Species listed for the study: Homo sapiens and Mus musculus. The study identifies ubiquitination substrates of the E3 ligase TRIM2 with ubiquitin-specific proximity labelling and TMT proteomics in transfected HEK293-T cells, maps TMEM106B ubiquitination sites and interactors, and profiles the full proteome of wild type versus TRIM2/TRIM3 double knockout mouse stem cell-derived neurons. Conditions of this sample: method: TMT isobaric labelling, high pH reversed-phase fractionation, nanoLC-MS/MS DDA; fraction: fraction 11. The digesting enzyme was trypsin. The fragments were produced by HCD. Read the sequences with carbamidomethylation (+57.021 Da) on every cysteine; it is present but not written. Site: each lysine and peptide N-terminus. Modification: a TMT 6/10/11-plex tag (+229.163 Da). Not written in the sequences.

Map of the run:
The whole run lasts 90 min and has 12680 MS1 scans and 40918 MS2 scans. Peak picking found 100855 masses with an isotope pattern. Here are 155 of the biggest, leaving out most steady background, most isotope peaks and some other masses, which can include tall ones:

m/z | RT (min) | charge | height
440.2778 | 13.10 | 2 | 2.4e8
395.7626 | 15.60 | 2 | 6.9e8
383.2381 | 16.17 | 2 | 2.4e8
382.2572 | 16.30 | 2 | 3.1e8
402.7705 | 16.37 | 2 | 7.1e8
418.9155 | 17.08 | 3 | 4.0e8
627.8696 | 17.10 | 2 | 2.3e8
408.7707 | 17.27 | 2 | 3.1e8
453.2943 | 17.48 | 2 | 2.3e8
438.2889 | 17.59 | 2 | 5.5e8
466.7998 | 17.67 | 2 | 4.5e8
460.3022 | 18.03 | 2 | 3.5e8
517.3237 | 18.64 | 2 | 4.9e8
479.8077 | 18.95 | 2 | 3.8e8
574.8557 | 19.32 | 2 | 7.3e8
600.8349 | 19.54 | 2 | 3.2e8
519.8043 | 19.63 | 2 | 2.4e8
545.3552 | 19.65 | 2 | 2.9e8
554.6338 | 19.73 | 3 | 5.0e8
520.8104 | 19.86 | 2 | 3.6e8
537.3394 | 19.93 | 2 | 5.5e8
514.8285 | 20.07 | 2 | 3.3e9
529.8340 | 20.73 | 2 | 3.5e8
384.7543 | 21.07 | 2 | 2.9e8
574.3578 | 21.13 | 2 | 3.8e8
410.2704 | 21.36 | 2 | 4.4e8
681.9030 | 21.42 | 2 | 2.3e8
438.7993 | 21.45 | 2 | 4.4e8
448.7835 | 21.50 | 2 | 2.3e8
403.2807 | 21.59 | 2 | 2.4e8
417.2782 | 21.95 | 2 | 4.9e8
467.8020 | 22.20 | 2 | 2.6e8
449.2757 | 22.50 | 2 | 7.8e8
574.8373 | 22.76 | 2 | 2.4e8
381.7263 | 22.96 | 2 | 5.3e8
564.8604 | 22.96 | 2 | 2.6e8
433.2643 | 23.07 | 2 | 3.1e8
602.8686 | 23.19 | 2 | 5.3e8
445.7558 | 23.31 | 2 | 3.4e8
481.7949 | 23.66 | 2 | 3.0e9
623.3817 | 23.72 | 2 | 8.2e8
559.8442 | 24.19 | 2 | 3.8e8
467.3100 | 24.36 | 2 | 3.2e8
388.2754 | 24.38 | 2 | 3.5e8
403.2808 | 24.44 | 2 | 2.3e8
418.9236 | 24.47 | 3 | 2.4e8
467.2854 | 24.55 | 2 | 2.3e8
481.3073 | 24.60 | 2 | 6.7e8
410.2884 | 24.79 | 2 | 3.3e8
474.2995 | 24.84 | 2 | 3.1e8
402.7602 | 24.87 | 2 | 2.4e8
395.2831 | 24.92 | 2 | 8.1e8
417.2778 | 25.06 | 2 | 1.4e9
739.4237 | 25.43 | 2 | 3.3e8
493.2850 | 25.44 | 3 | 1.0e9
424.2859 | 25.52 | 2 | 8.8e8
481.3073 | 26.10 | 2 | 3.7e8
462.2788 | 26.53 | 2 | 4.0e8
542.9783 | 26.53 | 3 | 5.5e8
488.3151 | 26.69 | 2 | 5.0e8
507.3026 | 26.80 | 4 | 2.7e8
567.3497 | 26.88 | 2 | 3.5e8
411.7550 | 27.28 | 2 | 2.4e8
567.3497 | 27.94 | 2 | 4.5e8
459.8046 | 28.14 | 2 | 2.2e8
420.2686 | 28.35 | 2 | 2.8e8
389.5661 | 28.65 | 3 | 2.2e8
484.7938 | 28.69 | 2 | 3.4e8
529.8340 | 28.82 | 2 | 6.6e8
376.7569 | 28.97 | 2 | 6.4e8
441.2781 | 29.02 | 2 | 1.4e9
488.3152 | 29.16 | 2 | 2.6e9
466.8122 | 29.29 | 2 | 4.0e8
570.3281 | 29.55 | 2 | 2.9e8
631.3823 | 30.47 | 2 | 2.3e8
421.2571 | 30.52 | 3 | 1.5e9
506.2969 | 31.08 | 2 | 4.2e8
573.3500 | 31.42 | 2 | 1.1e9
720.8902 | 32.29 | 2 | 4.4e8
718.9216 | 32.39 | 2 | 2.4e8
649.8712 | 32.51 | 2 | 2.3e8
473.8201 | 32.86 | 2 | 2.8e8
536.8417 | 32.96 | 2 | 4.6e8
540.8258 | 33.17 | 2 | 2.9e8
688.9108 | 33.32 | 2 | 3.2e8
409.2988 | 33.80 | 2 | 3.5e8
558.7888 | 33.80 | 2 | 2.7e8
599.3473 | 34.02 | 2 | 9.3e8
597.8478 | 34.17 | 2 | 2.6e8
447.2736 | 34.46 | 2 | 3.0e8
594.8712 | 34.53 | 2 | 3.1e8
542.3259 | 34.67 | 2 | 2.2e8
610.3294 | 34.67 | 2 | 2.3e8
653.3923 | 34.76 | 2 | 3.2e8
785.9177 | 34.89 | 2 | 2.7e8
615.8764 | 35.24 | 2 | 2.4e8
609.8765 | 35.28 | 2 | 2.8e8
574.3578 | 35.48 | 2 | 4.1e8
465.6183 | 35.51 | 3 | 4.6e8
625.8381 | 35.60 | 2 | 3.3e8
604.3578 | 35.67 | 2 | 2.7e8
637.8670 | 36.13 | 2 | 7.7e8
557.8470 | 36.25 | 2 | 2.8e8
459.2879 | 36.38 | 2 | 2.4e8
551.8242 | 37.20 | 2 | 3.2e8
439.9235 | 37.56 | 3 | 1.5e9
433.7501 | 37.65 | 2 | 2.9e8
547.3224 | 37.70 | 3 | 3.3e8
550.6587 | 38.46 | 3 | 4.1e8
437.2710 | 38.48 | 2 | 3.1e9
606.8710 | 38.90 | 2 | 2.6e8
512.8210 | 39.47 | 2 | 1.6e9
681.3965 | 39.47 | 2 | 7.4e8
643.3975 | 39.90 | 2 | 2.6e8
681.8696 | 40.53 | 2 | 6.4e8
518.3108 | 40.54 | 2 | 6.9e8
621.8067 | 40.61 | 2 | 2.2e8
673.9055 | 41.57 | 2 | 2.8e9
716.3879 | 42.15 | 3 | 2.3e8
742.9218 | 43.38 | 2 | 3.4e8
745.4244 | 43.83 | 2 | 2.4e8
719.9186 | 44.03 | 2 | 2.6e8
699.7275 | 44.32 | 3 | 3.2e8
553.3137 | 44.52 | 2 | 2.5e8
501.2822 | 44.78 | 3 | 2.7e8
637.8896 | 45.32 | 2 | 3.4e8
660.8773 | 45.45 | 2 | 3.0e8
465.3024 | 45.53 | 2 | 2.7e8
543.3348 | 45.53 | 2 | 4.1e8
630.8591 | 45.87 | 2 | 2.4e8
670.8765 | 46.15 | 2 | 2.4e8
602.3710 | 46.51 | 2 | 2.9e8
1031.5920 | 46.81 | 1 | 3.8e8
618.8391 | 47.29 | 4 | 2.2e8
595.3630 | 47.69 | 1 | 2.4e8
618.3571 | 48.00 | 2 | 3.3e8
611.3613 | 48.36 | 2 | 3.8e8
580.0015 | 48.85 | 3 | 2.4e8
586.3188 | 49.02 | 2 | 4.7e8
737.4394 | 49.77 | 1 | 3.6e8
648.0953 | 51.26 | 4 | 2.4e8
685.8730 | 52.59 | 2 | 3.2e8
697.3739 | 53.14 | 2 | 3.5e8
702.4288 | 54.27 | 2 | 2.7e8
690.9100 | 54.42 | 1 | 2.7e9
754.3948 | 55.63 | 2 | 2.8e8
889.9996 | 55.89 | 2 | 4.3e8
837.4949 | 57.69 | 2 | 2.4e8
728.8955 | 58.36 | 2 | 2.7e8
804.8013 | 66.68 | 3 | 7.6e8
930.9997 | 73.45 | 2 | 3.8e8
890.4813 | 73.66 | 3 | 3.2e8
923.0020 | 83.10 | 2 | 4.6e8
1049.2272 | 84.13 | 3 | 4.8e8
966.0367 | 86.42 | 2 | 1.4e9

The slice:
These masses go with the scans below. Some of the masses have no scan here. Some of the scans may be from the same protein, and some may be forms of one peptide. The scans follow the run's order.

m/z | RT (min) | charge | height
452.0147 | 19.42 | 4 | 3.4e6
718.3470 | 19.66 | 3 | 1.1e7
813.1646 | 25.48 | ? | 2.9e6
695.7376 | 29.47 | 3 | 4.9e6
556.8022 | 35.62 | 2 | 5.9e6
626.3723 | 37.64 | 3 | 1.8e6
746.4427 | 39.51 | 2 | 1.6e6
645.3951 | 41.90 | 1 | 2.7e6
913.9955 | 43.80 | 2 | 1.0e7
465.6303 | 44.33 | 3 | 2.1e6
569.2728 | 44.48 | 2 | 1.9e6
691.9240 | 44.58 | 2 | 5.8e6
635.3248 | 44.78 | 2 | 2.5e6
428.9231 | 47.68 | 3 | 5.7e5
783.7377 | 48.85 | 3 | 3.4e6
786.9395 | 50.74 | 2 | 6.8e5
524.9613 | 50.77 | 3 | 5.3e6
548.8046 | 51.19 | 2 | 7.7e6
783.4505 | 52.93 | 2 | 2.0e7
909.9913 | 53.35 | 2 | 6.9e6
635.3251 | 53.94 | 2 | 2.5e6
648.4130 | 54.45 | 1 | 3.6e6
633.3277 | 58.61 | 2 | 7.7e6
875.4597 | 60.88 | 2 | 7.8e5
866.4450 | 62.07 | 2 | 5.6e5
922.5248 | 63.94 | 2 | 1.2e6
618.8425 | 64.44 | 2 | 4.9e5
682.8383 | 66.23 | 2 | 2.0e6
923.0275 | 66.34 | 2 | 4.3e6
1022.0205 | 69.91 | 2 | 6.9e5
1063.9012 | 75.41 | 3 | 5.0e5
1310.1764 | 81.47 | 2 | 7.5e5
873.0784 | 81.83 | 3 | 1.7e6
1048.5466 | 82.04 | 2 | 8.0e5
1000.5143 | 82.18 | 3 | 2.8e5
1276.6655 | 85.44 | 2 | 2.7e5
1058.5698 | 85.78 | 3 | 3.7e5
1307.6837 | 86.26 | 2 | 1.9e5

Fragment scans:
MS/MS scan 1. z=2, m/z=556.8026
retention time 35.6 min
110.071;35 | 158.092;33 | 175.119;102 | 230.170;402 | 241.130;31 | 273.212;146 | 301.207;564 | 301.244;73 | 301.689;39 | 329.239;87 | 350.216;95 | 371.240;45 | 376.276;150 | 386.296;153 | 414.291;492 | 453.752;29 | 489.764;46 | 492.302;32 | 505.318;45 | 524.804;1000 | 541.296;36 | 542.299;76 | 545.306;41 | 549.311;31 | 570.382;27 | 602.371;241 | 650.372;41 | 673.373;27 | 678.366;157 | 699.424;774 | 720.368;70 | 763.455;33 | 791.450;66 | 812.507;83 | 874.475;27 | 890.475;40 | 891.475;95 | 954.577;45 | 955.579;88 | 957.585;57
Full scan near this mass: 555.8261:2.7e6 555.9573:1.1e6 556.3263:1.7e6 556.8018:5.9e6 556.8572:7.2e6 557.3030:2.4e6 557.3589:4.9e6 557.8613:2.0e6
Annotated peaks: 175.119 is y1, 329.239 is b1, 492.302 is b2, 678.366 is b4, 791.450 is b5, 158.092 is y1-17, 371.240 is y3-64, 720.368 is y6-64, 301.244 is a1, 650.372 is a4, 763.455 is a5, 524.804 is prec-64^2+, 230.170 is intact tag
Possible identities: {"VYGELM[+15.9949]R": "90%"}
Source protein: Formin-binding protein 1-like (Fnbp1l, Q8K012)

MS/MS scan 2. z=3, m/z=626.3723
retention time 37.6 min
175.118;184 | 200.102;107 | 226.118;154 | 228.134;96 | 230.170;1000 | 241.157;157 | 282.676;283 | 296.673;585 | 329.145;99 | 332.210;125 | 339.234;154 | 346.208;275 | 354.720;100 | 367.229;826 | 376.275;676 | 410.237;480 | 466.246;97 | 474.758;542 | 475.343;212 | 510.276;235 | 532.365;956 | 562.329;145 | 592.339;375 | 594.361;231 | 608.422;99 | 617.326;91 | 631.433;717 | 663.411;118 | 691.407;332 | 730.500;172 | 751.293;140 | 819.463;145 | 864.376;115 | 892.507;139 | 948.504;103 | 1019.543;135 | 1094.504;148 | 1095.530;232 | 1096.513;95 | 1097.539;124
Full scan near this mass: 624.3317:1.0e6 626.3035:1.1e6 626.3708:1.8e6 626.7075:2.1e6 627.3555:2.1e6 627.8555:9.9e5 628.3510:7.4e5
Annotated peaks: 376.275 is y1, 475.343 is y2, 532.365 is y3, 631.433 is y4, 730.500 is y5, 367.229 is b1, 592.339 is b3, 296.673 is b3^2+, 691.407 is b4, 346.208 is b4^2+, 819.463 is b5, 410.237 is b5^2+, 948.504 is b6, 474.758 is b6^2+, 1019.543 is b7, 510.276 is b7^2+, 466.246 is b6-17^2+, 339.234 is a1, 663.411 is a4, 200.102 is internal-AQ, 226.118 is internal-PQ, 228.134 is internal-QV, 329.145 is internal-QEA, 230.170 is intact tag
Possible identities: {"HPQVQEAQVVGVK": "99%"}
Source protein: Medium-chain acyl-CoA ligase ACSF2, mitochondrial (Acsf2, Q8VCW8)

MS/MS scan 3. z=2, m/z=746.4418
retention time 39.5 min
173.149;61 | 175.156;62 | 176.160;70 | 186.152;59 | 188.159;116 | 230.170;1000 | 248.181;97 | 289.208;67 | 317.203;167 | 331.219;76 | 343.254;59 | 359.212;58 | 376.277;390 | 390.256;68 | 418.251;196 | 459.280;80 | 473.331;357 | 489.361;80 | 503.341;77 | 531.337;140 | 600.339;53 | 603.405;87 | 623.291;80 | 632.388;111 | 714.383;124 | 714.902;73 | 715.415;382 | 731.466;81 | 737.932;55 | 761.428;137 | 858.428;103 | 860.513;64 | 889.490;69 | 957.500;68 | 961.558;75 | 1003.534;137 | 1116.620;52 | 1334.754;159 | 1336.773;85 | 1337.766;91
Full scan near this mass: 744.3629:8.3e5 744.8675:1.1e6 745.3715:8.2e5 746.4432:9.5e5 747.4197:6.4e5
Annotated peaks: 376.277 is y1, 489.361 is y2, 603.405 is y3, 731.466 is y4, 860.513 is y5, 961.558 is y6, 317.203 is b1, 418.251 is b2, 531.337 is b3, 632.388 is b4, 761.428 is b5, 889.490 is b6, 1003.534 is b7, 1116.620 is b8, 289.208 is a1, 390.256 is a2, 503.341 is a3, 737.932 is prec-17^2+, 230.170 is intact tag
Possible identities: {"STLTEQNIK": "99%"}
Source protein: Zinc finger, MYM domain containing 1 (Zmym1, Q3TJB1)

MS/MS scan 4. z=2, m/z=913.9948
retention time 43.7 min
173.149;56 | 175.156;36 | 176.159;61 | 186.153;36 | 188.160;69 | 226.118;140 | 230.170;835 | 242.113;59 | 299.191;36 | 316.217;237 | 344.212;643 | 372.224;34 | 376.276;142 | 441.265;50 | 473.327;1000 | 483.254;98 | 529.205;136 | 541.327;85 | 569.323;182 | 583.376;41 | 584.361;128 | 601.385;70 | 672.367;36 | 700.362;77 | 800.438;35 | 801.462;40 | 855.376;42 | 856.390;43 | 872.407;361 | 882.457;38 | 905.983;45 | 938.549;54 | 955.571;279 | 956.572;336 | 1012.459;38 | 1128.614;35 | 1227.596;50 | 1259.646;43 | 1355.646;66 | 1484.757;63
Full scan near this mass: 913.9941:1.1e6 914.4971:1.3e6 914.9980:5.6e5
Annotated peaks: 376.276 is y1, 473.327 is y2, 601.385 is y3, 955.571 is y7, 344.212 is b1, 441.265 is b2, 569.323 is b3, 700.362 is b4, 872.407 is b6, 583.376 is y3-18, 584.361 is y3-17, 938.549 is y7-17, 316.217 is a1, 541.327 is a3, 672.367 is a4, 226.118 is internal-PQ, 242.113 is internal-PGS, 483.254 is internal-PGSLQ, 529.205 is internal-PQMGD, 230.170 is intact tag, 956.572 is y7 isotope
Possible identities: {"NPQMGDPGSLQPK": "99%"}
Source protein: Formin-binding protein 1-like (Fnbp1l, Q8K012)

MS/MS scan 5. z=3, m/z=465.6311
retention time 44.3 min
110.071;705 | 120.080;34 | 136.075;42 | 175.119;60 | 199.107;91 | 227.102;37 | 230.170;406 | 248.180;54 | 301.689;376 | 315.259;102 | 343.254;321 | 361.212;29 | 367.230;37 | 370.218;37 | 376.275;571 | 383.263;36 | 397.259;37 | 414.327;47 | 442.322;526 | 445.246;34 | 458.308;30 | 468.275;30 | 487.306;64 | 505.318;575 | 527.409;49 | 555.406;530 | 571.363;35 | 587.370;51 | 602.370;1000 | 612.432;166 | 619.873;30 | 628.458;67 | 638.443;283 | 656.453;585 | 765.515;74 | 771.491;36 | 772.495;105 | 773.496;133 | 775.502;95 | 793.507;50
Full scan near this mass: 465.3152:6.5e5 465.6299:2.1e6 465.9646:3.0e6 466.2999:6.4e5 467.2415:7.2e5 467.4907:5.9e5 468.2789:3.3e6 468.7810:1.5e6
Annotated peaks: 376.275 is y1, 505.318 is y2, 602.370 is y3, 301.689 is y3^2+, 370.218 is y4^2+, 343.254 is b1, 442.322 is b2, 555.406 is b3, 656.453 is b4, 793.507 is b5, 397.259 is b5^2+, 487.306 is y2-18, 361.212 is y4-18^2+, 468.275 is y6-18^2+, 638.443 is b4-18, 775.502 is b5-18, 315.259 is a1, 414.327 is a2, 527.409 is a3, 628.458 is a4, 765.515 is a5, 199.107 is internal-PE-28, 227.102 is internal-PE, 110.071 is immonium H, 230.170 is intact tag
Possible identities: {"LVLTHPEK": "99%"}
Source protein: Protein disulfide-isomerase A4 (Pdia4, P08003)

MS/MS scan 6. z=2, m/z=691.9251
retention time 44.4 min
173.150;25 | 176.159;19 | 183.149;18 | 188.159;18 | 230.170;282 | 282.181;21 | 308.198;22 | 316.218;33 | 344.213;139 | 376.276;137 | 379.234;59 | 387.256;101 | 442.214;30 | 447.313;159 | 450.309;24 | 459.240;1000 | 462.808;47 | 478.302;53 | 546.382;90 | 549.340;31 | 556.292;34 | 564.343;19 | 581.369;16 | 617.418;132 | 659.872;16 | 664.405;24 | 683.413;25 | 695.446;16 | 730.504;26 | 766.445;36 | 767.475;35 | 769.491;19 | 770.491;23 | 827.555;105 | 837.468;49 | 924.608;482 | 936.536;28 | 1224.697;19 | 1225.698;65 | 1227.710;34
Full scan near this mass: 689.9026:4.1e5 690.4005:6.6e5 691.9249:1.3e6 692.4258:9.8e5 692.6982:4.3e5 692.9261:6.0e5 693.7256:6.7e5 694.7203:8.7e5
Annotated peaks: 376.276 is y1, 447.313 is y2, 546.382 is y3, 617.418 is y4, 730.504 is y5, 827.555 is y6, 924.608 is y7, 462.808 is y7^2+, 344.213 is b1, 459.240 is b2, 556.292 is b3, 837.468 is b6, 936.536 is b7, 442.214 is b2-17, 316.218 is a1, 683.413 is prec-17^2+, 282.181 is internal-PIA, 308.198 is internal-PPI, 379.234 is internal-PPIA, 478.302 is internal-PPIAV, 549.340 is internal-PPIAVA, 230.170 is intact tag
Possible identities: {"NDPPIAVAK": "99%"}
Source protein: Protein disulfide-isomerase A4 (Pdia4, P08003)

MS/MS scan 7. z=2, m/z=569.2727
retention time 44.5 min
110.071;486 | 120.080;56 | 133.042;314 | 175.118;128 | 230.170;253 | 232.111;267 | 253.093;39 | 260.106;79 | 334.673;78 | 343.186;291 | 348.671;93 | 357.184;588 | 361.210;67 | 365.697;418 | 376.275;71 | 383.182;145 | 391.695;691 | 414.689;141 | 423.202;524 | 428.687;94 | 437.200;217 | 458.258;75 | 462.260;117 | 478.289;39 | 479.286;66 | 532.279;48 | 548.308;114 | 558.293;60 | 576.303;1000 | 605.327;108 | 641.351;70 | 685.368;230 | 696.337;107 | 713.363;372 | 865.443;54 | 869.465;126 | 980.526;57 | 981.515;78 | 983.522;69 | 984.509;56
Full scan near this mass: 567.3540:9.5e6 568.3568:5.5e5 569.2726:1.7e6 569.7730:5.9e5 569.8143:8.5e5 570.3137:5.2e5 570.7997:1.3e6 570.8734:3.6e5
Annotated peaks: 361.210 is b1, 462.260 is b2, 576.303 is b3, 713.363 is b4, 357.184 is b4^2+, 437.200 is b5^2+, 558.293 is b3-18, 696.337 is b4-17, 348.671 is b4-17^2+, 428.687 is b5-17^2+, 548.308 is a3, 685.368 is a4, 232.111 is internal-CV-28, 260.106 is internal-CV, 110.071 is immonium H, 120.080 is immonium F, 133.042 is immonium C(cam), 230.170 is intact tag
Possible identities: {"MTNHCVF": "85%"}
Source protein: eIF5-mimic protein 1 (Bzw2, Q91VK1)

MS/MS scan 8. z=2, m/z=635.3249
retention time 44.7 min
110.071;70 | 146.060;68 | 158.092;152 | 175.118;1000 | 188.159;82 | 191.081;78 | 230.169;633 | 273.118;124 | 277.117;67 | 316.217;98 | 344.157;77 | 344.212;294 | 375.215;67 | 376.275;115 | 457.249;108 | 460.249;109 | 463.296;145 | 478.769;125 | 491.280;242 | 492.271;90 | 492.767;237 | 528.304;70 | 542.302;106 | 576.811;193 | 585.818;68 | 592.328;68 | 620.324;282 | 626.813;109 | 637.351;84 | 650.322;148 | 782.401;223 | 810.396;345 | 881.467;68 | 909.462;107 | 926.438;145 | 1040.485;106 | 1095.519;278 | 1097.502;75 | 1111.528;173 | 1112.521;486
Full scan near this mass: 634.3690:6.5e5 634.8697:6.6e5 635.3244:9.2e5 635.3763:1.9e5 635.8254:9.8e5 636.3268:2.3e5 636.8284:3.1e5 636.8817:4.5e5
Annotated peaks: 175.118 is y1, 460.249 is y4, 650.322 is y5, 926.438 is y7, 344.212 is b1, 491.280 is b2, 620.324 is b3, 810.396 is b4, 909.462 is b5, 1095.519 is b7, 158.092 is y1-17, 273.118 is y2-17, 344.157 is y3-17, 316.217 is a1, 592.328 is a3, 782.401 is a4, 881.467 is a5, 626.813 is prec-17^2+, 277.117 is internal-FE, 230.169 is intact tag
Possible identities: {"NFEW[+3.9949]VADR": "90%"}
Source protein: Bifunctional phosphoribosylaminoimidazole carboxylase/phosphoribosylaminoimidazole succinocarboxamide synthetase (Paics, Q9DCL9)

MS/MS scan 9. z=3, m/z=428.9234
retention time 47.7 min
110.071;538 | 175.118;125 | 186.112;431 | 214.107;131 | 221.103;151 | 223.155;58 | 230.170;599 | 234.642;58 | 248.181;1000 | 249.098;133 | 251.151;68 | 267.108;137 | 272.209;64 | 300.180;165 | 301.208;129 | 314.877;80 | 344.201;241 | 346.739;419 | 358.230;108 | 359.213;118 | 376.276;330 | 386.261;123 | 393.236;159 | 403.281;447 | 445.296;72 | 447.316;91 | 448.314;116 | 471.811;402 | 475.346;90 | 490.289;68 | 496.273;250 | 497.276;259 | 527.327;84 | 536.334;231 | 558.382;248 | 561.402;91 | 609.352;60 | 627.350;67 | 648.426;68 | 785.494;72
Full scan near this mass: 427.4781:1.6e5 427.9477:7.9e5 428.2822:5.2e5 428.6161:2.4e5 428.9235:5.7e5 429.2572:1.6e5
Annotated peaks: none
Possible identities: unassigned

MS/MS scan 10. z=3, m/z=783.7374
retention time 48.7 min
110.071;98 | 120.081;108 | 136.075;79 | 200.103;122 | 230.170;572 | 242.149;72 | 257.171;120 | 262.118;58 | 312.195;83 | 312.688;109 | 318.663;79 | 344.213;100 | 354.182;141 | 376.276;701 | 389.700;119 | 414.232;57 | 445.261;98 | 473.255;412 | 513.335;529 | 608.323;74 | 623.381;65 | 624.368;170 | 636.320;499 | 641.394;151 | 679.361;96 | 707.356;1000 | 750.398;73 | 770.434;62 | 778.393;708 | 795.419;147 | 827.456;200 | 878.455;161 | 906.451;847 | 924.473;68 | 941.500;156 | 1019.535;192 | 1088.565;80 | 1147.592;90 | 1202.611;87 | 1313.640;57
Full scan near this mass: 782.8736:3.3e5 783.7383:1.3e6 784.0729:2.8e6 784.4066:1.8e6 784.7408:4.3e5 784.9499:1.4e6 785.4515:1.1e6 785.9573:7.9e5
Annotated peaks: 376.276 is y1, 513.335 is y2, 257.171 is y2^2+, 641.394 is y3, 770.434 is y4, 827.456 is y5, 414.232 is y5^2+, 941.500 is y6, 1088.565 is y7, 1202.611 is y8, 344.213 is b1, 473.255 is b2, 636.320 is b3, 707.356 is b4, 778.393 is b5, 906.451 is b6, 1019.535 is b7, 1147.592 is b8, 623.381 is y3-18, 624.368 is y3-17, 312.688 is y3-17^2+, 924.473 is y6-17, 1313.640 is y9-17, 445.261 is a2, 608.323 is a3, 679.361 is a4, 750.398 is a5, 878.455 is a6, 200.103 is internal-AQ, 242.149 is internal-QL, 262.118 is internal-NF, 110.071 is immonium H, 120.081 is immonium F, 136.075 is immonium Y, 230.170 is intact tag
Possible identities: {"NEYAAQLQNFNGEQHK": "99%"}
Source protein: Formin-binding protein 1-like (Fnbp1l, Q8K012)

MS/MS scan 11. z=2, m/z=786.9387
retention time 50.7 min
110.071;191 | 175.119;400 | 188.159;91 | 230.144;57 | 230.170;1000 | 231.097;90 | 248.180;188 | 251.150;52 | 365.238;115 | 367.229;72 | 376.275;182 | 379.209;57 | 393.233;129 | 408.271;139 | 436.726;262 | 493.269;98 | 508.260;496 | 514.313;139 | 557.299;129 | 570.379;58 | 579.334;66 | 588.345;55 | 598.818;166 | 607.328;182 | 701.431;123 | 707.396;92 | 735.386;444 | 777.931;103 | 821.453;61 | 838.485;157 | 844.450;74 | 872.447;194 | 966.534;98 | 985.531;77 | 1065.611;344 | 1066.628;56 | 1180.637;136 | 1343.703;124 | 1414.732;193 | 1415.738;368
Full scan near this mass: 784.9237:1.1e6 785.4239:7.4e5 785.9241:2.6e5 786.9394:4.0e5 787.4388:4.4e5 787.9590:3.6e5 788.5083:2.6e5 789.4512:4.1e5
Annotated peaks: 175.119 is y1, 588.345 is y5, 701.431 is y6, 838.485 is y7, 966.534 is y8, 1065.611 is y9, 1180.637 is y10, 393.233 is b1, 508.260 is b2, 607.328 is b3, 735.386 is b4, 872.447 is b5, 436.726 is b5^2+, 985.531 is b6, 493.269 is b6^2+, 557.299 is b7^2+, 821.453 is y7-17, 598.818 is b8-18^2+, 365.238 is a1, 579.334 is a3, 707.396 is a4, 844.450 is a5, 777.931 is prec-18^2+, 251.150 is internal-HL, 379.209 is internal-QHL, 110.071 is immonium H, 230.170 is intact tag
Possible identities: {"YDVQHLQTALR": "99%"}
Source protein: Golgi SNAP receptor complex member 2 (Gosr2, O35166)

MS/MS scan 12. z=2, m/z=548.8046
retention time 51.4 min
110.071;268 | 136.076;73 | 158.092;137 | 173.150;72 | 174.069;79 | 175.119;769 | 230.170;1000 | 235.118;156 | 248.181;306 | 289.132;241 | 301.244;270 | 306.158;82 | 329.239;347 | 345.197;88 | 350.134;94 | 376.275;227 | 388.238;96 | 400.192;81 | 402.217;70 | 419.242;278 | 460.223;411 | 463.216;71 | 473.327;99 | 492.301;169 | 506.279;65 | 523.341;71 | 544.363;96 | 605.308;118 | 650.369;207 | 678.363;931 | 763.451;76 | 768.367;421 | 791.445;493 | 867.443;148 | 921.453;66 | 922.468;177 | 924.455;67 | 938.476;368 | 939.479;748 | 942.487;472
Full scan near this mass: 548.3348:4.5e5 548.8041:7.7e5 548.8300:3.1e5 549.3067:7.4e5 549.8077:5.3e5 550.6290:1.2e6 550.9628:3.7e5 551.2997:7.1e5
Relative to scan 1, this peptide measures about 16.00 Da lighter. The peaks in common include that scan's b1, b2, b4, b5 and y1.
Annotated peaks: 175.119 is y1, 306.158 is y2, 419.242 is y3, 605.308 is y5, 768.367 is y6, 329.239 is b1, 492.301 is b2, 678.363 is b4, 791.445 is b5, 158.092 is y1-17, 289.132 is y2-17, 402.217 is y3-17, 301.244 is a1, 650.369 is a4, 763.451 is a5, 350.134 is internal-YGE, 463.216 is internal-YGEL, 136.076 is immonium Y, 230.170 is intact tag
Possible identities: {"VYGELMR": "95%"}
Source protein: Formin-binding protein 1-like (Fnbp1l, Q8K012)

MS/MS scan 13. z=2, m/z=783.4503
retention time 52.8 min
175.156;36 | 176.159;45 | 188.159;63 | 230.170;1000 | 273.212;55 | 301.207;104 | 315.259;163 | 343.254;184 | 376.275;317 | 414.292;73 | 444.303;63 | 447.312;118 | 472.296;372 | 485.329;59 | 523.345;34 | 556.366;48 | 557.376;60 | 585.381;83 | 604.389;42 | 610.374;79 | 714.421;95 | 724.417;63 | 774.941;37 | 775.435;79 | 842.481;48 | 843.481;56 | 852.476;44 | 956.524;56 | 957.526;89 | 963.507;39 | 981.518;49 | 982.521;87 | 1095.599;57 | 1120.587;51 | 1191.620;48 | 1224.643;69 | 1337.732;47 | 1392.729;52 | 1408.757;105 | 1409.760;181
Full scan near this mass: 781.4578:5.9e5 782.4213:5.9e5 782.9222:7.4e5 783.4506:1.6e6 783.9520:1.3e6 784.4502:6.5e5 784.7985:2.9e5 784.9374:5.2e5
Annotated peaks: 376.275 is y1, 447.312 is y2, 610.374 is y3, 724.417 is y4, 852.476 is y5, 981.518 is y6, 343.254 is b1, 472.296 is b2, 585.381 is b3, 714.421 is b4, 842.481 is b5, 956.524 is b6, 963.507 is y6-18, 315.259 is a1, 444.303 is a2, 774.941 is prec-17^2+, 230.170 is intact tag
Possible identities: {"IEIEQNYAK": "99%"}
Source protein: Formin-binding protein 1-like (Fnbp1l, Q8K012)

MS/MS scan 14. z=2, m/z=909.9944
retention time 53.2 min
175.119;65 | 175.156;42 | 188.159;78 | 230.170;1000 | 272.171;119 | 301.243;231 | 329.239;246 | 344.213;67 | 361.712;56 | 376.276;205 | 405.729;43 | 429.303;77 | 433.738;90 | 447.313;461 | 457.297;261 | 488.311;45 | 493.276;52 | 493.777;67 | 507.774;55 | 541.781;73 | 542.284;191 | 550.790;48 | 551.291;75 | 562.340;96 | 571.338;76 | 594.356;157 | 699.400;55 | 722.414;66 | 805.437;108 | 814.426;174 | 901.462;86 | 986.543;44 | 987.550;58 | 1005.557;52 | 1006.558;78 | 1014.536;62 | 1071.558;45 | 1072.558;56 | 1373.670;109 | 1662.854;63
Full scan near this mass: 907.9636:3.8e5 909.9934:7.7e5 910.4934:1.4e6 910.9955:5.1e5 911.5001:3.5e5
Annotated peaks: 376.276 is y1, 447.313 is y2, 562.340 is y3, 805.437 is y5, 1005.557 is y7, 329.239 is b1, 457.297 is b2, 571.338 is b3, 699.400 is b4, 814.426 is b5, 901.462 is b6, 1014.536 is b7, 1071.558 is b8, 987.550 is y7-18, 301.243 is a1, 429.303 is a2, 986.543 is a7, 230.170 is intact tag, 1072.558 is b8 isotope
Possible identities: {"VQNQDSLGWDAK": "99%"}
Source protein: Iron-sulfur clusters transporter ABCB7, mitochondrial (Abcb7, Q61102)

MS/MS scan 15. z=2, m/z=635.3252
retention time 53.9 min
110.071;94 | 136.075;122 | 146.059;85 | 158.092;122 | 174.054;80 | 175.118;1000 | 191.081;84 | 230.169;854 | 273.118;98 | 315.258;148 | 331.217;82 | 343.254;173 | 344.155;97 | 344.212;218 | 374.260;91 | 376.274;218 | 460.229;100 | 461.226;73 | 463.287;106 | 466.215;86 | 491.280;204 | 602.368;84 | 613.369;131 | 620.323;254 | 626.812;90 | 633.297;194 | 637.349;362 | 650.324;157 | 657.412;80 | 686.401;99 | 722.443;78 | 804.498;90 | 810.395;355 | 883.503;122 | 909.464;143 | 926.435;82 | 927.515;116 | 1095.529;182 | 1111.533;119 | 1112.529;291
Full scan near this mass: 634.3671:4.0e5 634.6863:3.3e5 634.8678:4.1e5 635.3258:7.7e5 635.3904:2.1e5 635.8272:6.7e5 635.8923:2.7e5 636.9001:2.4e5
Same precursor as scan 8, but 9 min later. Recurring here: scan 8's b2, b3, b4, b5, b7, y1, y5 and y7.
Annotated peaks: 175.118 is y1, 650.324 is y5, 926.435 is y7, 344.212 is b1, 491.280 is b2, 620.323 is b3, 810.395 is b4, 909.464 is b5, 1095.529 is b7, 158.092 is y1-17, 273.118 is y2-17, 344.155 is y3-17, 633.297 is y5-17, 463.287 is a2, 626.812 is prec-17^2+, 230.169 is intact tag
Possible identities: {"NFEW[+3.9949]VADR": "90%"}
Source protein: Bifunctional phosphoribosylaminoimidazole carboxylase/phosphoribosylaminoimidazole succinocarboxamide synthetase (Paics, Q9DCL9)

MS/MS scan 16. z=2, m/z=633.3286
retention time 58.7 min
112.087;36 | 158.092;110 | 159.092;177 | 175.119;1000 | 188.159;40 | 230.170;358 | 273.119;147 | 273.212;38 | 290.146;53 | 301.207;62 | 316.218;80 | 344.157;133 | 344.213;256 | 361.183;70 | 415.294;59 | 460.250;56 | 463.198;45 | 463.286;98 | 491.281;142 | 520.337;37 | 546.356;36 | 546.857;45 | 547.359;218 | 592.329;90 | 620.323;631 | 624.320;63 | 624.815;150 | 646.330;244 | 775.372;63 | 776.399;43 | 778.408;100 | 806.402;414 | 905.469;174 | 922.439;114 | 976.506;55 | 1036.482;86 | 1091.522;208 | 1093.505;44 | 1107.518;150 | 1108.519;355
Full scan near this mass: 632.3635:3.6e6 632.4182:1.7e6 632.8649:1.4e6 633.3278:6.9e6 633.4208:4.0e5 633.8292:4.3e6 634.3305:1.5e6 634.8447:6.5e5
Against scan 8, the neutral mass is about 3.99 Da lighter. The peaks in common include scan 8's b1, b2, b3, y1 and y4. Moved by the same mass: scan 8's b4 to 806.402, b5 to 905.469, y5 to 646.330, y7 to 922.439.
Annotated peaks: 175.119 is y1, 290.146 is y2, 361.183 is y3, 460.250 is y4, 646.330 is y5, 775.372 is y6, 922.439 is y7, 344.213 is b1, 491.281 is b2, 620.323 is b3, 806.402 is b4, 905.469 is b5, 976.506 is b6, 158.092 is y1-17, 273.119 is y2-17, 344.157 is y3-17, 316.218 is a1, 463.286 is a2, 592.329 is a3, 778.408 is a4, 624.320 is prec-18^2+, 624.815 is prec-17^2+, 463.198 is internal-FEW, 112.087 is immonium R-17, 159.092 is immonium W, 230.170 is intact tag
Possible identities: {"NFEWVADR": "99%"}
Source protein: Bifunctional phosphoribosylaminoimidazole carboxylase/phosphoribosylaminoimidazole succinocarboxamide synthetase (Paics, Q9DCL9)

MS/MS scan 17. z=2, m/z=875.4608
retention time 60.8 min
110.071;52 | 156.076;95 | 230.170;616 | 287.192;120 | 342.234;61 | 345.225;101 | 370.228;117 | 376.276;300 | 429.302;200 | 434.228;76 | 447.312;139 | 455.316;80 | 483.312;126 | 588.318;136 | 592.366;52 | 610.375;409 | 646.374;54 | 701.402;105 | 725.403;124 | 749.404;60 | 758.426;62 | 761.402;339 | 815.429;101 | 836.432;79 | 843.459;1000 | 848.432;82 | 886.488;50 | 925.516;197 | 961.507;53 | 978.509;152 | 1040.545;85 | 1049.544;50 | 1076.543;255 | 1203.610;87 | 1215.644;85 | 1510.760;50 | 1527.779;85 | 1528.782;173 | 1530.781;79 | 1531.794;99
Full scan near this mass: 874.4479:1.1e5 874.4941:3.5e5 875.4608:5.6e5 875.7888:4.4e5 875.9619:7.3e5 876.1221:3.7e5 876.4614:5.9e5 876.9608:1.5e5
Annotated peaks: 376.276 is y1, 447.312 is y2, 610.375 is y3, 725.403 is y4, 925.516 is y6, 1040.545 is y7, 1203.610 is y8, 287.192 is b1, 434.228 is b2, 429.302 is y2-18, 592.366 is y3-18, 370.228 is b2-64, 483.312 is b3-64, 646.374 is b4-64, 761.402 is b5-64, 848.432 is b6-64, 1076.543 is b8-64, 843.459 is prec-64^2+, 230.170 is intact tag
Possible identities: {"GM[+15.9949]IYDSLDYAK": "99%"}
Source protein: Small ribosomal subunit protein eS24 (Rps24, P62849)

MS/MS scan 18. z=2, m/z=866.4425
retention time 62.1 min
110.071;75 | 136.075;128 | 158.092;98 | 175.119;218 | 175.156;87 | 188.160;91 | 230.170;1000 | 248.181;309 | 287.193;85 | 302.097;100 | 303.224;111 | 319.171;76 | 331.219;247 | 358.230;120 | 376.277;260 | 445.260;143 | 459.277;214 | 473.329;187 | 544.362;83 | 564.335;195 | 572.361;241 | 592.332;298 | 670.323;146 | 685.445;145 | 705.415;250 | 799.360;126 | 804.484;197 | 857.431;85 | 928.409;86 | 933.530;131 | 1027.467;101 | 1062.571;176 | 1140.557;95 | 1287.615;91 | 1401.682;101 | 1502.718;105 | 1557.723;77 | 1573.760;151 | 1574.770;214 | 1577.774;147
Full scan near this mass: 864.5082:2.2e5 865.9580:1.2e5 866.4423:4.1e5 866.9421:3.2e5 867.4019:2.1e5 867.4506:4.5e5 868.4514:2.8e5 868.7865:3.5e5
Annotated peaks: 175.119 is y1, 319.171 is y3, 670.323 is y6, 799.360 is y7, 928.409 is y8, 1027.467 is y9, 1140.557 is y10, 1287.615 is y11, 1401.682 is y12, 331.219 is b1, 445.260 is b2, 592.332 is b3, 705.415 is b4, 804.484 is b5, 933.530 is b6, 1062.571 is b7, 158.092 is y1-17, 303.224 is a1, 564.335 is a3, 857.431 is prec-18^2+, 136.075 is immonium Y, 230.170 is intact tag
Possible identities: {"TNFLVEEYSTSGR": "99%"}
Source protein: Sestrin-3 (Sesn3, Q9CYP7)

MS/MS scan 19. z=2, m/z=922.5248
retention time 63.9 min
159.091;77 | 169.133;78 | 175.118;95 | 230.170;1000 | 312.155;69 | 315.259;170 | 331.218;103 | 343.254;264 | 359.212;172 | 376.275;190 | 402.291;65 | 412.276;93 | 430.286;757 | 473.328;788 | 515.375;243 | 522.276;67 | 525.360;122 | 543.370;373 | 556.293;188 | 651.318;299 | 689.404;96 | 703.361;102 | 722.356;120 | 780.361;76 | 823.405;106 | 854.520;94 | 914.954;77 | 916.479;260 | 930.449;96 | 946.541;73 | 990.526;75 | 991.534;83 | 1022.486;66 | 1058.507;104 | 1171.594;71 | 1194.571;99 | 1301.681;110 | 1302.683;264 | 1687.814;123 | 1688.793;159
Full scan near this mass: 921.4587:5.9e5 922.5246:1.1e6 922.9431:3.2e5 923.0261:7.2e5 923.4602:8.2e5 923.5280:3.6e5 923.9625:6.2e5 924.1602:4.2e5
Annotated peaks: 376.275 is y1, 473.328 is y2, 689.404 is y4, 990.526 is y7, 1301.681 is y10, 343.254 is b1, 430.286 is b2, 543.370 is b3, 854.520 is b6, 412.276 is b2-18, 525.360 is b3-18, 315.259 is a1, 402.291 is a2, 515.375 is a3, 312.155 is internal-PVD, 230.170 is intact tag, 991.534 is y7 isotope
Possible identities: {"ISIPVDATESEPK": "99%"}
Source protein: Cotranscriptional regulator ARB2A (Arb2a, Q3TNH5)
Likely co-fragmented peptide: GNAQNTDGAIWQWR (2+), giving 175.118 is y1, 916.479 is y7, 930.449 is b7, 1058.507 is b9, 1171.594 is b10

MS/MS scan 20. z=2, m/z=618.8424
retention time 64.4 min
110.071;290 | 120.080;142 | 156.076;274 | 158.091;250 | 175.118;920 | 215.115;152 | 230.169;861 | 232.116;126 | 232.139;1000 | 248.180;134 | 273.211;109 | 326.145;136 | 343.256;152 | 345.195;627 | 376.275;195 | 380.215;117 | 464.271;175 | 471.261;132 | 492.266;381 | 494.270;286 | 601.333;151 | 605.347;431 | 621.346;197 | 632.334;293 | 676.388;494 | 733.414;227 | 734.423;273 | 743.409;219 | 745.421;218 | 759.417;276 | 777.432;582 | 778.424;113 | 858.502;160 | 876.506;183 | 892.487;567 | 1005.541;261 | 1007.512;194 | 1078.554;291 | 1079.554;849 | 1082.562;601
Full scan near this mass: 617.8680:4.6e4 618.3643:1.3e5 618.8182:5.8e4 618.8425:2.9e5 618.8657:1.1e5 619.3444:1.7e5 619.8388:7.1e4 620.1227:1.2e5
Annotated peaks: 175.118 is y1, 232.139 is y2, 632.334 is y6, 745.421 is y7, 892.487 is y8, 345.195 is b1, 492.266 is b2, 605.347 is b3, 676.388 is b4, 777.432 is b5, 876.506 is b6, 1005.541 is b7, 158.091 is y1-17, 215.115 is y2-17, 759.417 is b5-18, 858.502 is b6-18, 464.271 is a2, 120.080 is immonium F, 230.169 is intact tag
Possible identities: {"DFLATVEGR": "99%"}
Source protein: G-patch domain and KOW motifs-containing protein (Gpkow, Q56A08)

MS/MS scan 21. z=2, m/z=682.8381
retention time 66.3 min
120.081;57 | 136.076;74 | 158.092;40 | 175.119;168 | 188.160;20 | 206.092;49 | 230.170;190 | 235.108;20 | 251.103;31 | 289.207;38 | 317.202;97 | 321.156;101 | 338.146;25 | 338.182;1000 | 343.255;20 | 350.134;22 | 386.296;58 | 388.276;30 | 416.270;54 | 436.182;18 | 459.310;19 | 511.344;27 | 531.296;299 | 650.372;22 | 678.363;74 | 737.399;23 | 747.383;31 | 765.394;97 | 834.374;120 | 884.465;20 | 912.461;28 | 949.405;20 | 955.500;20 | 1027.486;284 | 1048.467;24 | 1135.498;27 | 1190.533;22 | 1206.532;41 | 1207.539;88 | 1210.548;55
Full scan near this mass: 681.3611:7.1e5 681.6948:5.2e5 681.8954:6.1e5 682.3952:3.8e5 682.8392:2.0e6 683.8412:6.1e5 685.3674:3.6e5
Annotated peaks: 175.119 is y1, 338.182 is y2, 834.374 is y6, 949.405 is y7, 1048.467 is y8, 317.202 is b1, 416.270 is b2, 531.296 is b3, 678.363 is b4, 765.394 is b5, 912.461 is b6, 1027.486 is b7, 158.092 is y1-17, 321.156 is y2-17, 436.182 is y3-17, 747.383 is b5-18, 289.207 is a1, 388.276 is a2, 650.372 is a4, 737.399 is a5, 884.465 is a6, 235.108 is internal-FS, 350.134 is internal-DFS, 120.081 is immonium F, 136.076 is immonium Y, 230.170 is intact tag
Possible identities: {"SVDFSFDYR": "99%"}
Source protein: Protein disulfide-isomerase A4 (Pdia4, P08003)

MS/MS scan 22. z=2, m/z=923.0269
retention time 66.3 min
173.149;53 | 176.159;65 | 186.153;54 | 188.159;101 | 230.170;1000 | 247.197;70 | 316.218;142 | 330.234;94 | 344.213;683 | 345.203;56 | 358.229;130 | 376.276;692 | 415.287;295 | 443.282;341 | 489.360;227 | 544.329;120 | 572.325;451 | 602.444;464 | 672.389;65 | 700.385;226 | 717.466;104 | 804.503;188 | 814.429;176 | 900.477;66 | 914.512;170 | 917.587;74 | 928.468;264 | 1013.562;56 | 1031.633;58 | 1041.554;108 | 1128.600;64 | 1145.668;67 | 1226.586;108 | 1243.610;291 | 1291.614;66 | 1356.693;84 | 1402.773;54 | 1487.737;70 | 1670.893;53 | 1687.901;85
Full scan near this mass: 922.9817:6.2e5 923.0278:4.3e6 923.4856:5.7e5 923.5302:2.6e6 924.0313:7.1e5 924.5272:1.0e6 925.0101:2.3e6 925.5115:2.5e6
Annotated peaks: 376.276 is y1, 489.360 is y2, 602.444 is y3, 717.466 is y4, 804.503 is y5, 917.587 is y6, 1031.633 is y7, 1145.668 is y8, 1402.773 is y10, 344.213 is b1, 443.282 is b2, 572.325 is b3, 700.385 is b4, 814.429 is b5, 928.468 is b6, 1041.554 is b7, 1243.610 is b9, 1356.693 is b10, 1226.586 is b9-17, 316.218 is a1, 415.287 is a2, 544.329 is a3, 672.389 is a4, 900.477 is a6, 1013.562 is a7, 914.512 is prec-17^2+, 230.170 is intact tag
Possible identities: {"NVEQNNLSDLIK": "99%"}
Source protein: RNA N(6)-adenosine-methyltransferase METTL16 (Mettl16, Q9CQG2)

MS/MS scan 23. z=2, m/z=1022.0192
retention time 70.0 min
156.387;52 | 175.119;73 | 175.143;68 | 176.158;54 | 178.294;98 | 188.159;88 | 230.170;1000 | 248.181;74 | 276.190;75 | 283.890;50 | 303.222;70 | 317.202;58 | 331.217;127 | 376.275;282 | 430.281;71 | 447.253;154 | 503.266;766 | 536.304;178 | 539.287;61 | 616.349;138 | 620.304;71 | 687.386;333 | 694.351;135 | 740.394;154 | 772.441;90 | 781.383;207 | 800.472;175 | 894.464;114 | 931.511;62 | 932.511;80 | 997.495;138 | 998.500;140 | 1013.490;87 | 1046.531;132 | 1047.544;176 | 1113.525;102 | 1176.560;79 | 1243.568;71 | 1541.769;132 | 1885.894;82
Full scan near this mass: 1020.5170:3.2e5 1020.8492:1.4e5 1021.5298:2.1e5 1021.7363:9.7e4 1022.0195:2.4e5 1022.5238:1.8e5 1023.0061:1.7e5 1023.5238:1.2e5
Annotated peaks: 376.275 is y1, 536.304 is y2, 740.394 is y4, 997.495 is y6, 1243.568 is y8, 331.217 is b1, 503.266 is b3, 616.349 is b4, 687.386 is b5, 800.472 is b6, 931.511 is b7, 1046.531 is b8, 303.222 is a1, 230.170 is intact tag, 998.500 is y6 isotope
Possible identities: {"TGDIALMDEQGFCK": "99%"}
Source protein: Medium-chain acyl-CoA ligase ACSF2, mitochondrial (Acsf2, Q8VCW8)

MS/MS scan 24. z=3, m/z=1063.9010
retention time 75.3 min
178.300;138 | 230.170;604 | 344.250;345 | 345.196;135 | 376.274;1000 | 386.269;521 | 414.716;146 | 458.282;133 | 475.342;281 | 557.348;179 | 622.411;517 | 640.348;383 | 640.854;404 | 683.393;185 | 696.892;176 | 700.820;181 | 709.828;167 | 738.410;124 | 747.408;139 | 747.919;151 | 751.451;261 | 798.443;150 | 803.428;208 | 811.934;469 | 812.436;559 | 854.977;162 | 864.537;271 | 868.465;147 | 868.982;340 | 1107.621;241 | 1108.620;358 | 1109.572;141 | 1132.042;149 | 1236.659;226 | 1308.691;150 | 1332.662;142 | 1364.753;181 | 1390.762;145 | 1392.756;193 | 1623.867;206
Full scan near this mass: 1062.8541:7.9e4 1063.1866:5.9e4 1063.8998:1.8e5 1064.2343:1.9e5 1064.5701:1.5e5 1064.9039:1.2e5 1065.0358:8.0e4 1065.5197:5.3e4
Annotated peaks: 376.274 is y1, 475.342 is y2, 622.411 is y3, 751.451 is y4, 864.537 is y5, 1107.621 is y8, 1236.659 is y9, 386.269 is b1, 640.348 is b11^2+, 1392.756 is b12, 696.892 is b12^2+, 747.408 is b13^2+, 811.934 is b14^2+, 868.465 is b15^2+, 738.410 is b13-18^2+, 803.428 is b14-17^2+, 230.170 is intact tag, 640.854 is b11^2+ isotope, 812.436 is b14^2+ isotope
Possible identities: {"RPPPSSVNTGGITEIM[+15.9949]AEGGELEFVK": "99%"}
Source protein: RNA N(6)-adenosine-methyltransferase METTL16 (Mettl16, Q9CQG2)

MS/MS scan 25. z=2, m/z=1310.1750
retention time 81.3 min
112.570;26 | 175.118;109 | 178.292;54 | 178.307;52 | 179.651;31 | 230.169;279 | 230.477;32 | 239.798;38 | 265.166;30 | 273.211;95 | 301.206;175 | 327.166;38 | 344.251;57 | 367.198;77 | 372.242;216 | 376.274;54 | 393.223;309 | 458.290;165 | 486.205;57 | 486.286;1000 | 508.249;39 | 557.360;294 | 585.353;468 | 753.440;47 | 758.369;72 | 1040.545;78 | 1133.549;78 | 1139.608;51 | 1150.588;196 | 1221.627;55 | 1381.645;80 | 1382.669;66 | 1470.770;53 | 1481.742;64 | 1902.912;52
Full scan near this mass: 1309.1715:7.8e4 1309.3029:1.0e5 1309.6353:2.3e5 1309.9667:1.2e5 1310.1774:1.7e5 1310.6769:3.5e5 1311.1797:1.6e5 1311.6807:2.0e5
Annotated peaks: 175.118 is y1, 393.223 is y3, 508.249 is y4, 1150.588 is y10, 1221.627 is y11, 1381.645 is y12, 301.206 is b1, 372.242 is b2, 486.286 is b3, 585.353 is b4, 753.440 is b6, 1040.545 is b9, 1139.608 is b10, 1133.549 is y10-17, 273.211 is a1, 344.251 is a2, 458.290 is a3, 557.360 is a4, 327.166 is internal-PAGT, 367.198 is internal-APPT, 230.169 is intact tag
Possible identities: {"AANVPAGTEVVCAPPTAYIDFAR": "99%"}
Source protein: Triosephosphate isomerase (Tpi1, P17751)

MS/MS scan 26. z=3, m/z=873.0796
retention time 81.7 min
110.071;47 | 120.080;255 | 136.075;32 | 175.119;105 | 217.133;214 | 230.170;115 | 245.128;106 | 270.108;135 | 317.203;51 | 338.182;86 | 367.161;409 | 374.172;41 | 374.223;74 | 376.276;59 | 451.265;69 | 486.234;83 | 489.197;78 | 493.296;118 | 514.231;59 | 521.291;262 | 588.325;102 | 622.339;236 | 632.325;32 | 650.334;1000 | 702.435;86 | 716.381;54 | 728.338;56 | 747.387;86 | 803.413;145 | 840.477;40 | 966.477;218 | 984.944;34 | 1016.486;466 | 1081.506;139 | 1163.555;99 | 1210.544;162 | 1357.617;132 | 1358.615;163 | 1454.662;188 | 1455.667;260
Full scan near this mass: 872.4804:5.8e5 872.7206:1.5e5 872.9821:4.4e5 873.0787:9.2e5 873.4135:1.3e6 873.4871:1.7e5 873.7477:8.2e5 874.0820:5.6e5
Annotated peaks: 175.119 is y1, 338.182 is y2, 451.265 is y3, 588.325 is y4, 716.381 is y5, 803.413 is y6, 966.477 is y7, 1081.506 is y8, 1210.544 is y9, 1357.617 is y10, 1454.662 is y11, 317.203 is b1, 374.223 is b2, 521.291 is b3, 650.334 is b4, 747.387 is b5, 1016.486 is b8, 1163.555 is b9, 632.325 is b4-18, 493.296 is a3, 622.339 is a4, 217.133 is internal-FP-28, 245.128 is internal-FP, 270.108 is internal-PGD, 367.161 is internal-PPGD, 374.172 is internal-FEP, 489.197 is internal-PFED, 514.231 is internal-PPGDF, 110.071 is immonium H, 120.080 is immonium F, 136.075 is immonium Y, 230.170 is intact tag, 1358.615 is y10 isotope, 1455.667 is y11 isotope
Possible identities: {"SGFEPPGDFPFEDYSQHIYR": "99%"}
Source protein: Formin-binding protein 1-like (Fnbp1l, Q8K012)

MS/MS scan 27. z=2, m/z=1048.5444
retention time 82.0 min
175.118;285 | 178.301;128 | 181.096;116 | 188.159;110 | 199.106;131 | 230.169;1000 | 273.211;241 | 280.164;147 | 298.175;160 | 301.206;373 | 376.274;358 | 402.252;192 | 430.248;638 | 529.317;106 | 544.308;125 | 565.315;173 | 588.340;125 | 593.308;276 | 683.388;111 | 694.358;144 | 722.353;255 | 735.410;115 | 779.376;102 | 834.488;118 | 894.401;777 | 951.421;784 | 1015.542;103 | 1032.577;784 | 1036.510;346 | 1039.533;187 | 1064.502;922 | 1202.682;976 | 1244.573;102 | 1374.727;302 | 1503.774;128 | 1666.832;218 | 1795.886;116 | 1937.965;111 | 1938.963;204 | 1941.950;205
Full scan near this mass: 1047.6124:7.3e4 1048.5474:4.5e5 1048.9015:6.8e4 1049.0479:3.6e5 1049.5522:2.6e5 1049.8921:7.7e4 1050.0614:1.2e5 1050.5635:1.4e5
Annotated peaks: 175.118 is y1, 588.340 is y6, 735.410 is y7, 834.488 is y8, 1032.577 is y10, 1202.682 is y12, 1374.727 is y14, 1503.774 is y15, 1666.832 is y16, 1795.886 is y17, 301.206 is b1, 430.248 is b2, 593.308 is b3, 722.353 is b4, 779.376 is b5, 894.401 is b6, 951.421 is b7, 1064.502 is b8, 1015.542 is y10-17, 273.211 is a1, 565.315 is a3, 694.358 is a4, 1036.510 is a8, 1039.533 is prec-18^2+, 181.096 is internal-PT-18, 199.106 is internal-PT, 280.164 is internal-PTV-18, 298.175 is internal-PTV, 544.308 is internal-PTVFV, 230.169 is intact tag
Possible identities: {"AEYEGDGIPTVFVSVAGR": "99%"}
Source protein: Bifunctional phosphoribosylaminoimidazole carboxylase/phosphoribosylaminoimidazole succinocarboxamide synthetase (Paics, Q9DCL9)

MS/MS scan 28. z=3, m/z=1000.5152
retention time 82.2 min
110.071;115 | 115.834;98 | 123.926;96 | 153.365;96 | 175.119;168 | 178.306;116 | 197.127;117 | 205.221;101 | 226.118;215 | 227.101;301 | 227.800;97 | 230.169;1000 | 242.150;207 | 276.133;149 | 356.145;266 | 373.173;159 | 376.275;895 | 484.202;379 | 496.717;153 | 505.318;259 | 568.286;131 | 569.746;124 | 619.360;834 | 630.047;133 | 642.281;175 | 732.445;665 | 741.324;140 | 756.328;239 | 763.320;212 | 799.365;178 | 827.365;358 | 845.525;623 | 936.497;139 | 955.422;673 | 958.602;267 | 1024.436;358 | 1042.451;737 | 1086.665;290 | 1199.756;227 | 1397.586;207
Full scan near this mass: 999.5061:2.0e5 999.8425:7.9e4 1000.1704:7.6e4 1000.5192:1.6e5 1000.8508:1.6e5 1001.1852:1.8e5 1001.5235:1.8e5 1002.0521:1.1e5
Annotated peaks: 376.275 is y1, 505.318 is y2, 619.360 is y3, 732.445 is y4, 845.525 is y5, 958.602 is y6, 1086.665 is y7, 1199.756 is y8, 642.281 is b3, 756.328 is b4, 827.365 is b5, 955.422 is b6, 1042.451 is b7, 1397.586 is b10, 763.320 is b11^2+, 1024.436 is b7-18, 799.365 is a5, 227.101 is internal-PE, 242.150 is internal-QI, 276.133 is internal-QF, 356.145 is internal-PEE, 484.202 is internal-PEEQ, 110.071 is immonium H, 230.169 is intact tag
Possible identities: {"HCDNAQSPEEQFQIQLLLNEK": "99%"}
Source protein: Multiple inositol polyphosphate phosphatase 1 (Minpp1, Q9Z2L6)

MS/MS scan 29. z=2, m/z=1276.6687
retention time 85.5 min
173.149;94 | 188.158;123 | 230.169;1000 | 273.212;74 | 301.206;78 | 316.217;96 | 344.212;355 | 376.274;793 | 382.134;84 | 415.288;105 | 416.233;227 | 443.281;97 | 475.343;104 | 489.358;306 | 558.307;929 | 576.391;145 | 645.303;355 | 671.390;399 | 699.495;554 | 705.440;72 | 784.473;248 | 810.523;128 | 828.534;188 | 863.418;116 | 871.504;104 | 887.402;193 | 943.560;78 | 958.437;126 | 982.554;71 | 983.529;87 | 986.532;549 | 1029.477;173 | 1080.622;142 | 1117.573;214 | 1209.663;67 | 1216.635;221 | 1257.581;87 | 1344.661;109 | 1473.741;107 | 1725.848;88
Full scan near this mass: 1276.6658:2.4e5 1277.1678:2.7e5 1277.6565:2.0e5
Annotated peaks: 376.274 is y1, 475.343 is y2, 576.391 is y3, 705.440 is y4, 301.206 is b1, 416.233 is b2, 645.303 is b4, 887.402 is b7, 958.437 is b8, 1029.477 is b9, 1257.581 is b11, 273.212 is a1, 230.169 is intact tag
Possible identities: {"ADNDAGNAAIDSLLNYETVK": "99%"}
Source protein: Iron-sulfur clusters transporter ABCB7, mitochondrial (Abcb7, Q61102)

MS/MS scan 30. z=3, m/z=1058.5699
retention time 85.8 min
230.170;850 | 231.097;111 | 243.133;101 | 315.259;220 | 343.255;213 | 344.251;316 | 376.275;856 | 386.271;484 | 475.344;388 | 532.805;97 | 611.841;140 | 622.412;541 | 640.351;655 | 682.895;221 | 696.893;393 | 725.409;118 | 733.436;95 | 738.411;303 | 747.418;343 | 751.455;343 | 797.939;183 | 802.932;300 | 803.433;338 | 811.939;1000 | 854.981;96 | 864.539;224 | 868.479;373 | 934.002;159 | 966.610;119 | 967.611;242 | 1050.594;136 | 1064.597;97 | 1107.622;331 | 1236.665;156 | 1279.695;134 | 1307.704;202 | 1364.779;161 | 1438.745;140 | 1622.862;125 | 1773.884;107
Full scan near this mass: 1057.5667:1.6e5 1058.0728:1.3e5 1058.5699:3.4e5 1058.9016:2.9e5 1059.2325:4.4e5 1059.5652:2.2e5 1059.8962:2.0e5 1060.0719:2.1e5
Against scan 24, the neutral mass is about 15.99 Da lighter. Recurring here: scan 24's b15^2+, y1, y2, y3, y4, y5, y8 and y9.
Annotated peaks: 376.275 is y1, 475.344 is y2, 622.412 is y3, 751.455 is y4, 864.539 is y5, 1050.594 is y7, 1107.622 is y8, 1236.665 is y9, 1307.704 is y10, 1438.745 is y11, 386.271 is b1, 1064.597 is b8, 532.805 is b8^2+, 611.841 is b10^2+, 1279.695 is b11, 640.351 is b11^2+, 696.893 is b12^2+, 747.418 is b13^2+, 1622.862 is b14, 811.939 is b14^2+, 868.479 is b15^2+, 934.002 is b16^2+, 738.411 is b13-18^2+, 802.932 is b14-18^2+, 803.433 is b14-17^2+, 231.097 is internal-TE, 243.133 is internal-EI, 230.170 is intact tag
Possible identities: {"RPPPSSVNTGGITEIMAEGGELEFVK": "99%"}
Source protein: RNA N(6)-adenosine-methyltransferase METTL16 (Mettl16, Q9CQG2)

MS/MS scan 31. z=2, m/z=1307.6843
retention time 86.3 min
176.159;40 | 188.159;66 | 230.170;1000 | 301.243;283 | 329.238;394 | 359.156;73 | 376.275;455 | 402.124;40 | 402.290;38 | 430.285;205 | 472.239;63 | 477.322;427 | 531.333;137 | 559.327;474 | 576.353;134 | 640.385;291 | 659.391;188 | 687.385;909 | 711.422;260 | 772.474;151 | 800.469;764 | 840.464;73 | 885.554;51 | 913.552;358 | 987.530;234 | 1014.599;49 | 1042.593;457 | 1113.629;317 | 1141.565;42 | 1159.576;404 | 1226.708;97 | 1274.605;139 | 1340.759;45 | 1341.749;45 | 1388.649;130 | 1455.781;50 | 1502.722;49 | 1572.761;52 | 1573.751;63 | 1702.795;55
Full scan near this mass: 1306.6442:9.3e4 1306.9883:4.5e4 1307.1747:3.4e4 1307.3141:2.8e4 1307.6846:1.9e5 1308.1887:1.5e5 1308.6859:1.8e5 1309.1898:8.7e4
Annotated peaks: 376.275 is y1, 477.322 is y2, 640.385 is y3, 711.422 is y4, 840.464 is y5, 987.530 is y6, 1159.576 is y8, 1274.605 is y9, 1388.649 is y10, 1572.761 is y12, 329.238 is b1, 430.285 is b2, 559.327 is b3, 687.385 is b4, 800.469 is b5, 913.552 is b6, 1042.593 is b7, 1113.629 is b8, 1226.708 is b9, 1340.759 is b10, 1455.781 is b11, 1141.565 is y8-18, 301.243 is a1, 402.290 is a2, 531.333 is a3, 659.391 is a4, 772.474 is a5, 885.554 is a6, 1014.599 is a7, 359.156 is internal-TEQ, 402.124 is internal-NN[+0.9840]GD, 472.239 is internal-TEQL, 230.170 is intact tag, 1573.751 is y12 isotope
Possible identities: {"VTEQLIEAINN[+0.9840]GDFEAYTK": "99%"}
Source protein: Calcium/calmodulin-dependent protein kinase type II subunit delta (Camk2d, Q6PHZ2)

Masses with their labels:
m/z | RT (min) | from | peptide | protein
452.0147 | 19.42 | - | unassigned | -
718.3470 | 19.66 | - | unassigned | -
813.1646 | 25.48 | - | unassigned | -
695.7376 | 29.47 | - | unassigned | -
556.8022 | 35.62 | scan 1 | VYGELM[+15.9949]R | Fnbp1l
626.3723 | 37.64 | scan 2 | HPQVQEAQVVGVK | Acsf2
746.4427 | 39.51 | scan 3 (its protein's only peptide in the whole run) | STLTEQNIK | Zmym1 (rests on one peptide)
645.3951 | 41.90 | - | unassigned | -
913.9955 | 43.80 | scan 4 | NPQMGDPGSLQPK | Fnbp1l
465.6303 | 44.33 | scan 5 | LVLTHPEK | Pdia4
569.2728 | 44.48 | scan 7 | MTNHCVF | Bzw2
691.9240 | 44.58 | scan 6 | NDPPIAVAK | Pdia4
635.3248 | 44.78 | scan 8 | NFEW[+3.9949]VADR | Paics
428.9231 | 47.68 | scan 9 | unassigned | -
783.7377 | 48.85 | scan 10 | NEYAAQLQNFNGEQHK | Fnbp1l
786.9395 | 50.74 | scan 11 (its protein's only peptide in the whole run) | YDVQHLQTALR | Gosr2 (rests on one peptide)
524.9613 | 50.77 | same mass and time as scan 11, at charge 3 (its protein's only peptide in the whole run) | YDVQHLQTALR | Gosr2 (rests on one peptide)
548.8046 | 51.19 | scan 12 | VYGELMR | Fnbp1l
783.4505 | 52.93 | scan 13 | IEIEQNYAK | Fnbp1l
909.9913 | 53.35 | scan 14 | VQNQDSLGWDAK | Abcb7
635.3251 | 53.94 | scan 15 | NFEW[+3.9949]VADR | Paics
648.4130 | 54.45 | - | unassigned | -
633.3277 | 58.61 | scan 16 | NFEWVADR | Paics
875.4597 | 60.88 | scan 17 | GM[+15.9949]IYDSLDYAK | Rps24
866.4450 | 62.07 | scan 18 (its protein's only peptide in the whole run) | TNFLVEEYSTSGR | Sesn3 (rests on one peptide)
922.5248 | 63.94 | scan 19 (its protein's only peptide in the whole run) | ISIPVDATESEPK | Arb2a (rests on one peptide)
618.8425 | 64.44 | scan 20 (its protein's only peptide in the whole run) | DFLATVEGR | Gpkow (rests on one peptide)
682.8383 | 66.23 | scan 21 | SVDFSFDYR | Pdia4
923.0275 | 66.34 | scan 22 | NVEQNNLSDLIK | Mettl16
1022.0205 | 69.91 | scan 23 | TGDIALMDEQGFCK | Acsf2
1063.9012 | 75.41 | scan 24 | RPPPSSVNTGGITEIM[+15.9949]AEGGELEFVK | Mettl16
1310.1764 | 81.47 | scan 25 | AANVPAGTEVVCAPPTAYIDFAR | Tpi1
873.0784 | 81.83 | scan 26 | SGFEPPGDFPFEDYSQHIYR | Fnbp1l
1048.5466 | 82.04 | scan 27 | AEYEGDGIPTVFVSVAGR | Paics
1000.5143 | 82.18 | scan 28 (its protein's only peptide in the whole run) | HCDNAQSPEEQFQIQLLLNEK | Minpp1 (rests on one peptide)
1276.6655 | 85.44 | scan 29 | ADNDAGNAAIDSLLNYETVK | Abcb7
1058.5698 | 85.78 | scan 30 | RPPPSSVNTGGITEIMAEGGELEFVK | Mettl16
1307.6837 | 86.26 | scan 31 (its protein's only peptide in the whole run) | VTEQLIEAINN[+0.9840]GDFEAYTK | Camk2d (rests on one peptide)

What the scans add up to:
- Scans 1, 4, 10, 12, 13 and 26: 5 peptides of Formin-binding protein 1-like (Fnbp1l, Q8K012). These scans cover residues 36-44, 97-103, 187-202, 273-292 and 438-450 of its 605 residues.
- Scans 2 and 23: 2 peptides of Medium-chain acyl-CoA ligase ACSF2, mitochondrial (Acsf2, Q8VCW8). These scans cover residues 491-504 and 532-544 of its 615 residues.
- Scans 5, 6 and 21: 3 peptides of Protein disulfide-isomerase A4 (Pdia4, P08003). These scans cover residues 104-112, 348-355 and 413-421 of its 638 residues.
- Scans 8, 15, 16 and 27: 2 peptides of Bifunctional phosphoribosylaminoimidazole carboxylase/phosphoribosylaminoimidazole succinocarboxamide synthetase (Paics, Q9DCL9). These scans cover residues 248-255 and 314-331 of its 425 residues.
- Scans 14 and 29: 2 peptides of Iron-sulfur clusters transporter ABCB7, mitochondrial (Abcb7, Q61102). These scans cover residues 325-344 and 712-723 of its 752 residues.
- Scans 22, 24 and 30: 2 peptides of RNA N(6)-adenosine-methyltransferase METTL16 (Mettl16, Q9CQG2). These scans cover residues 145-156 and 204-229 of its 553 residues.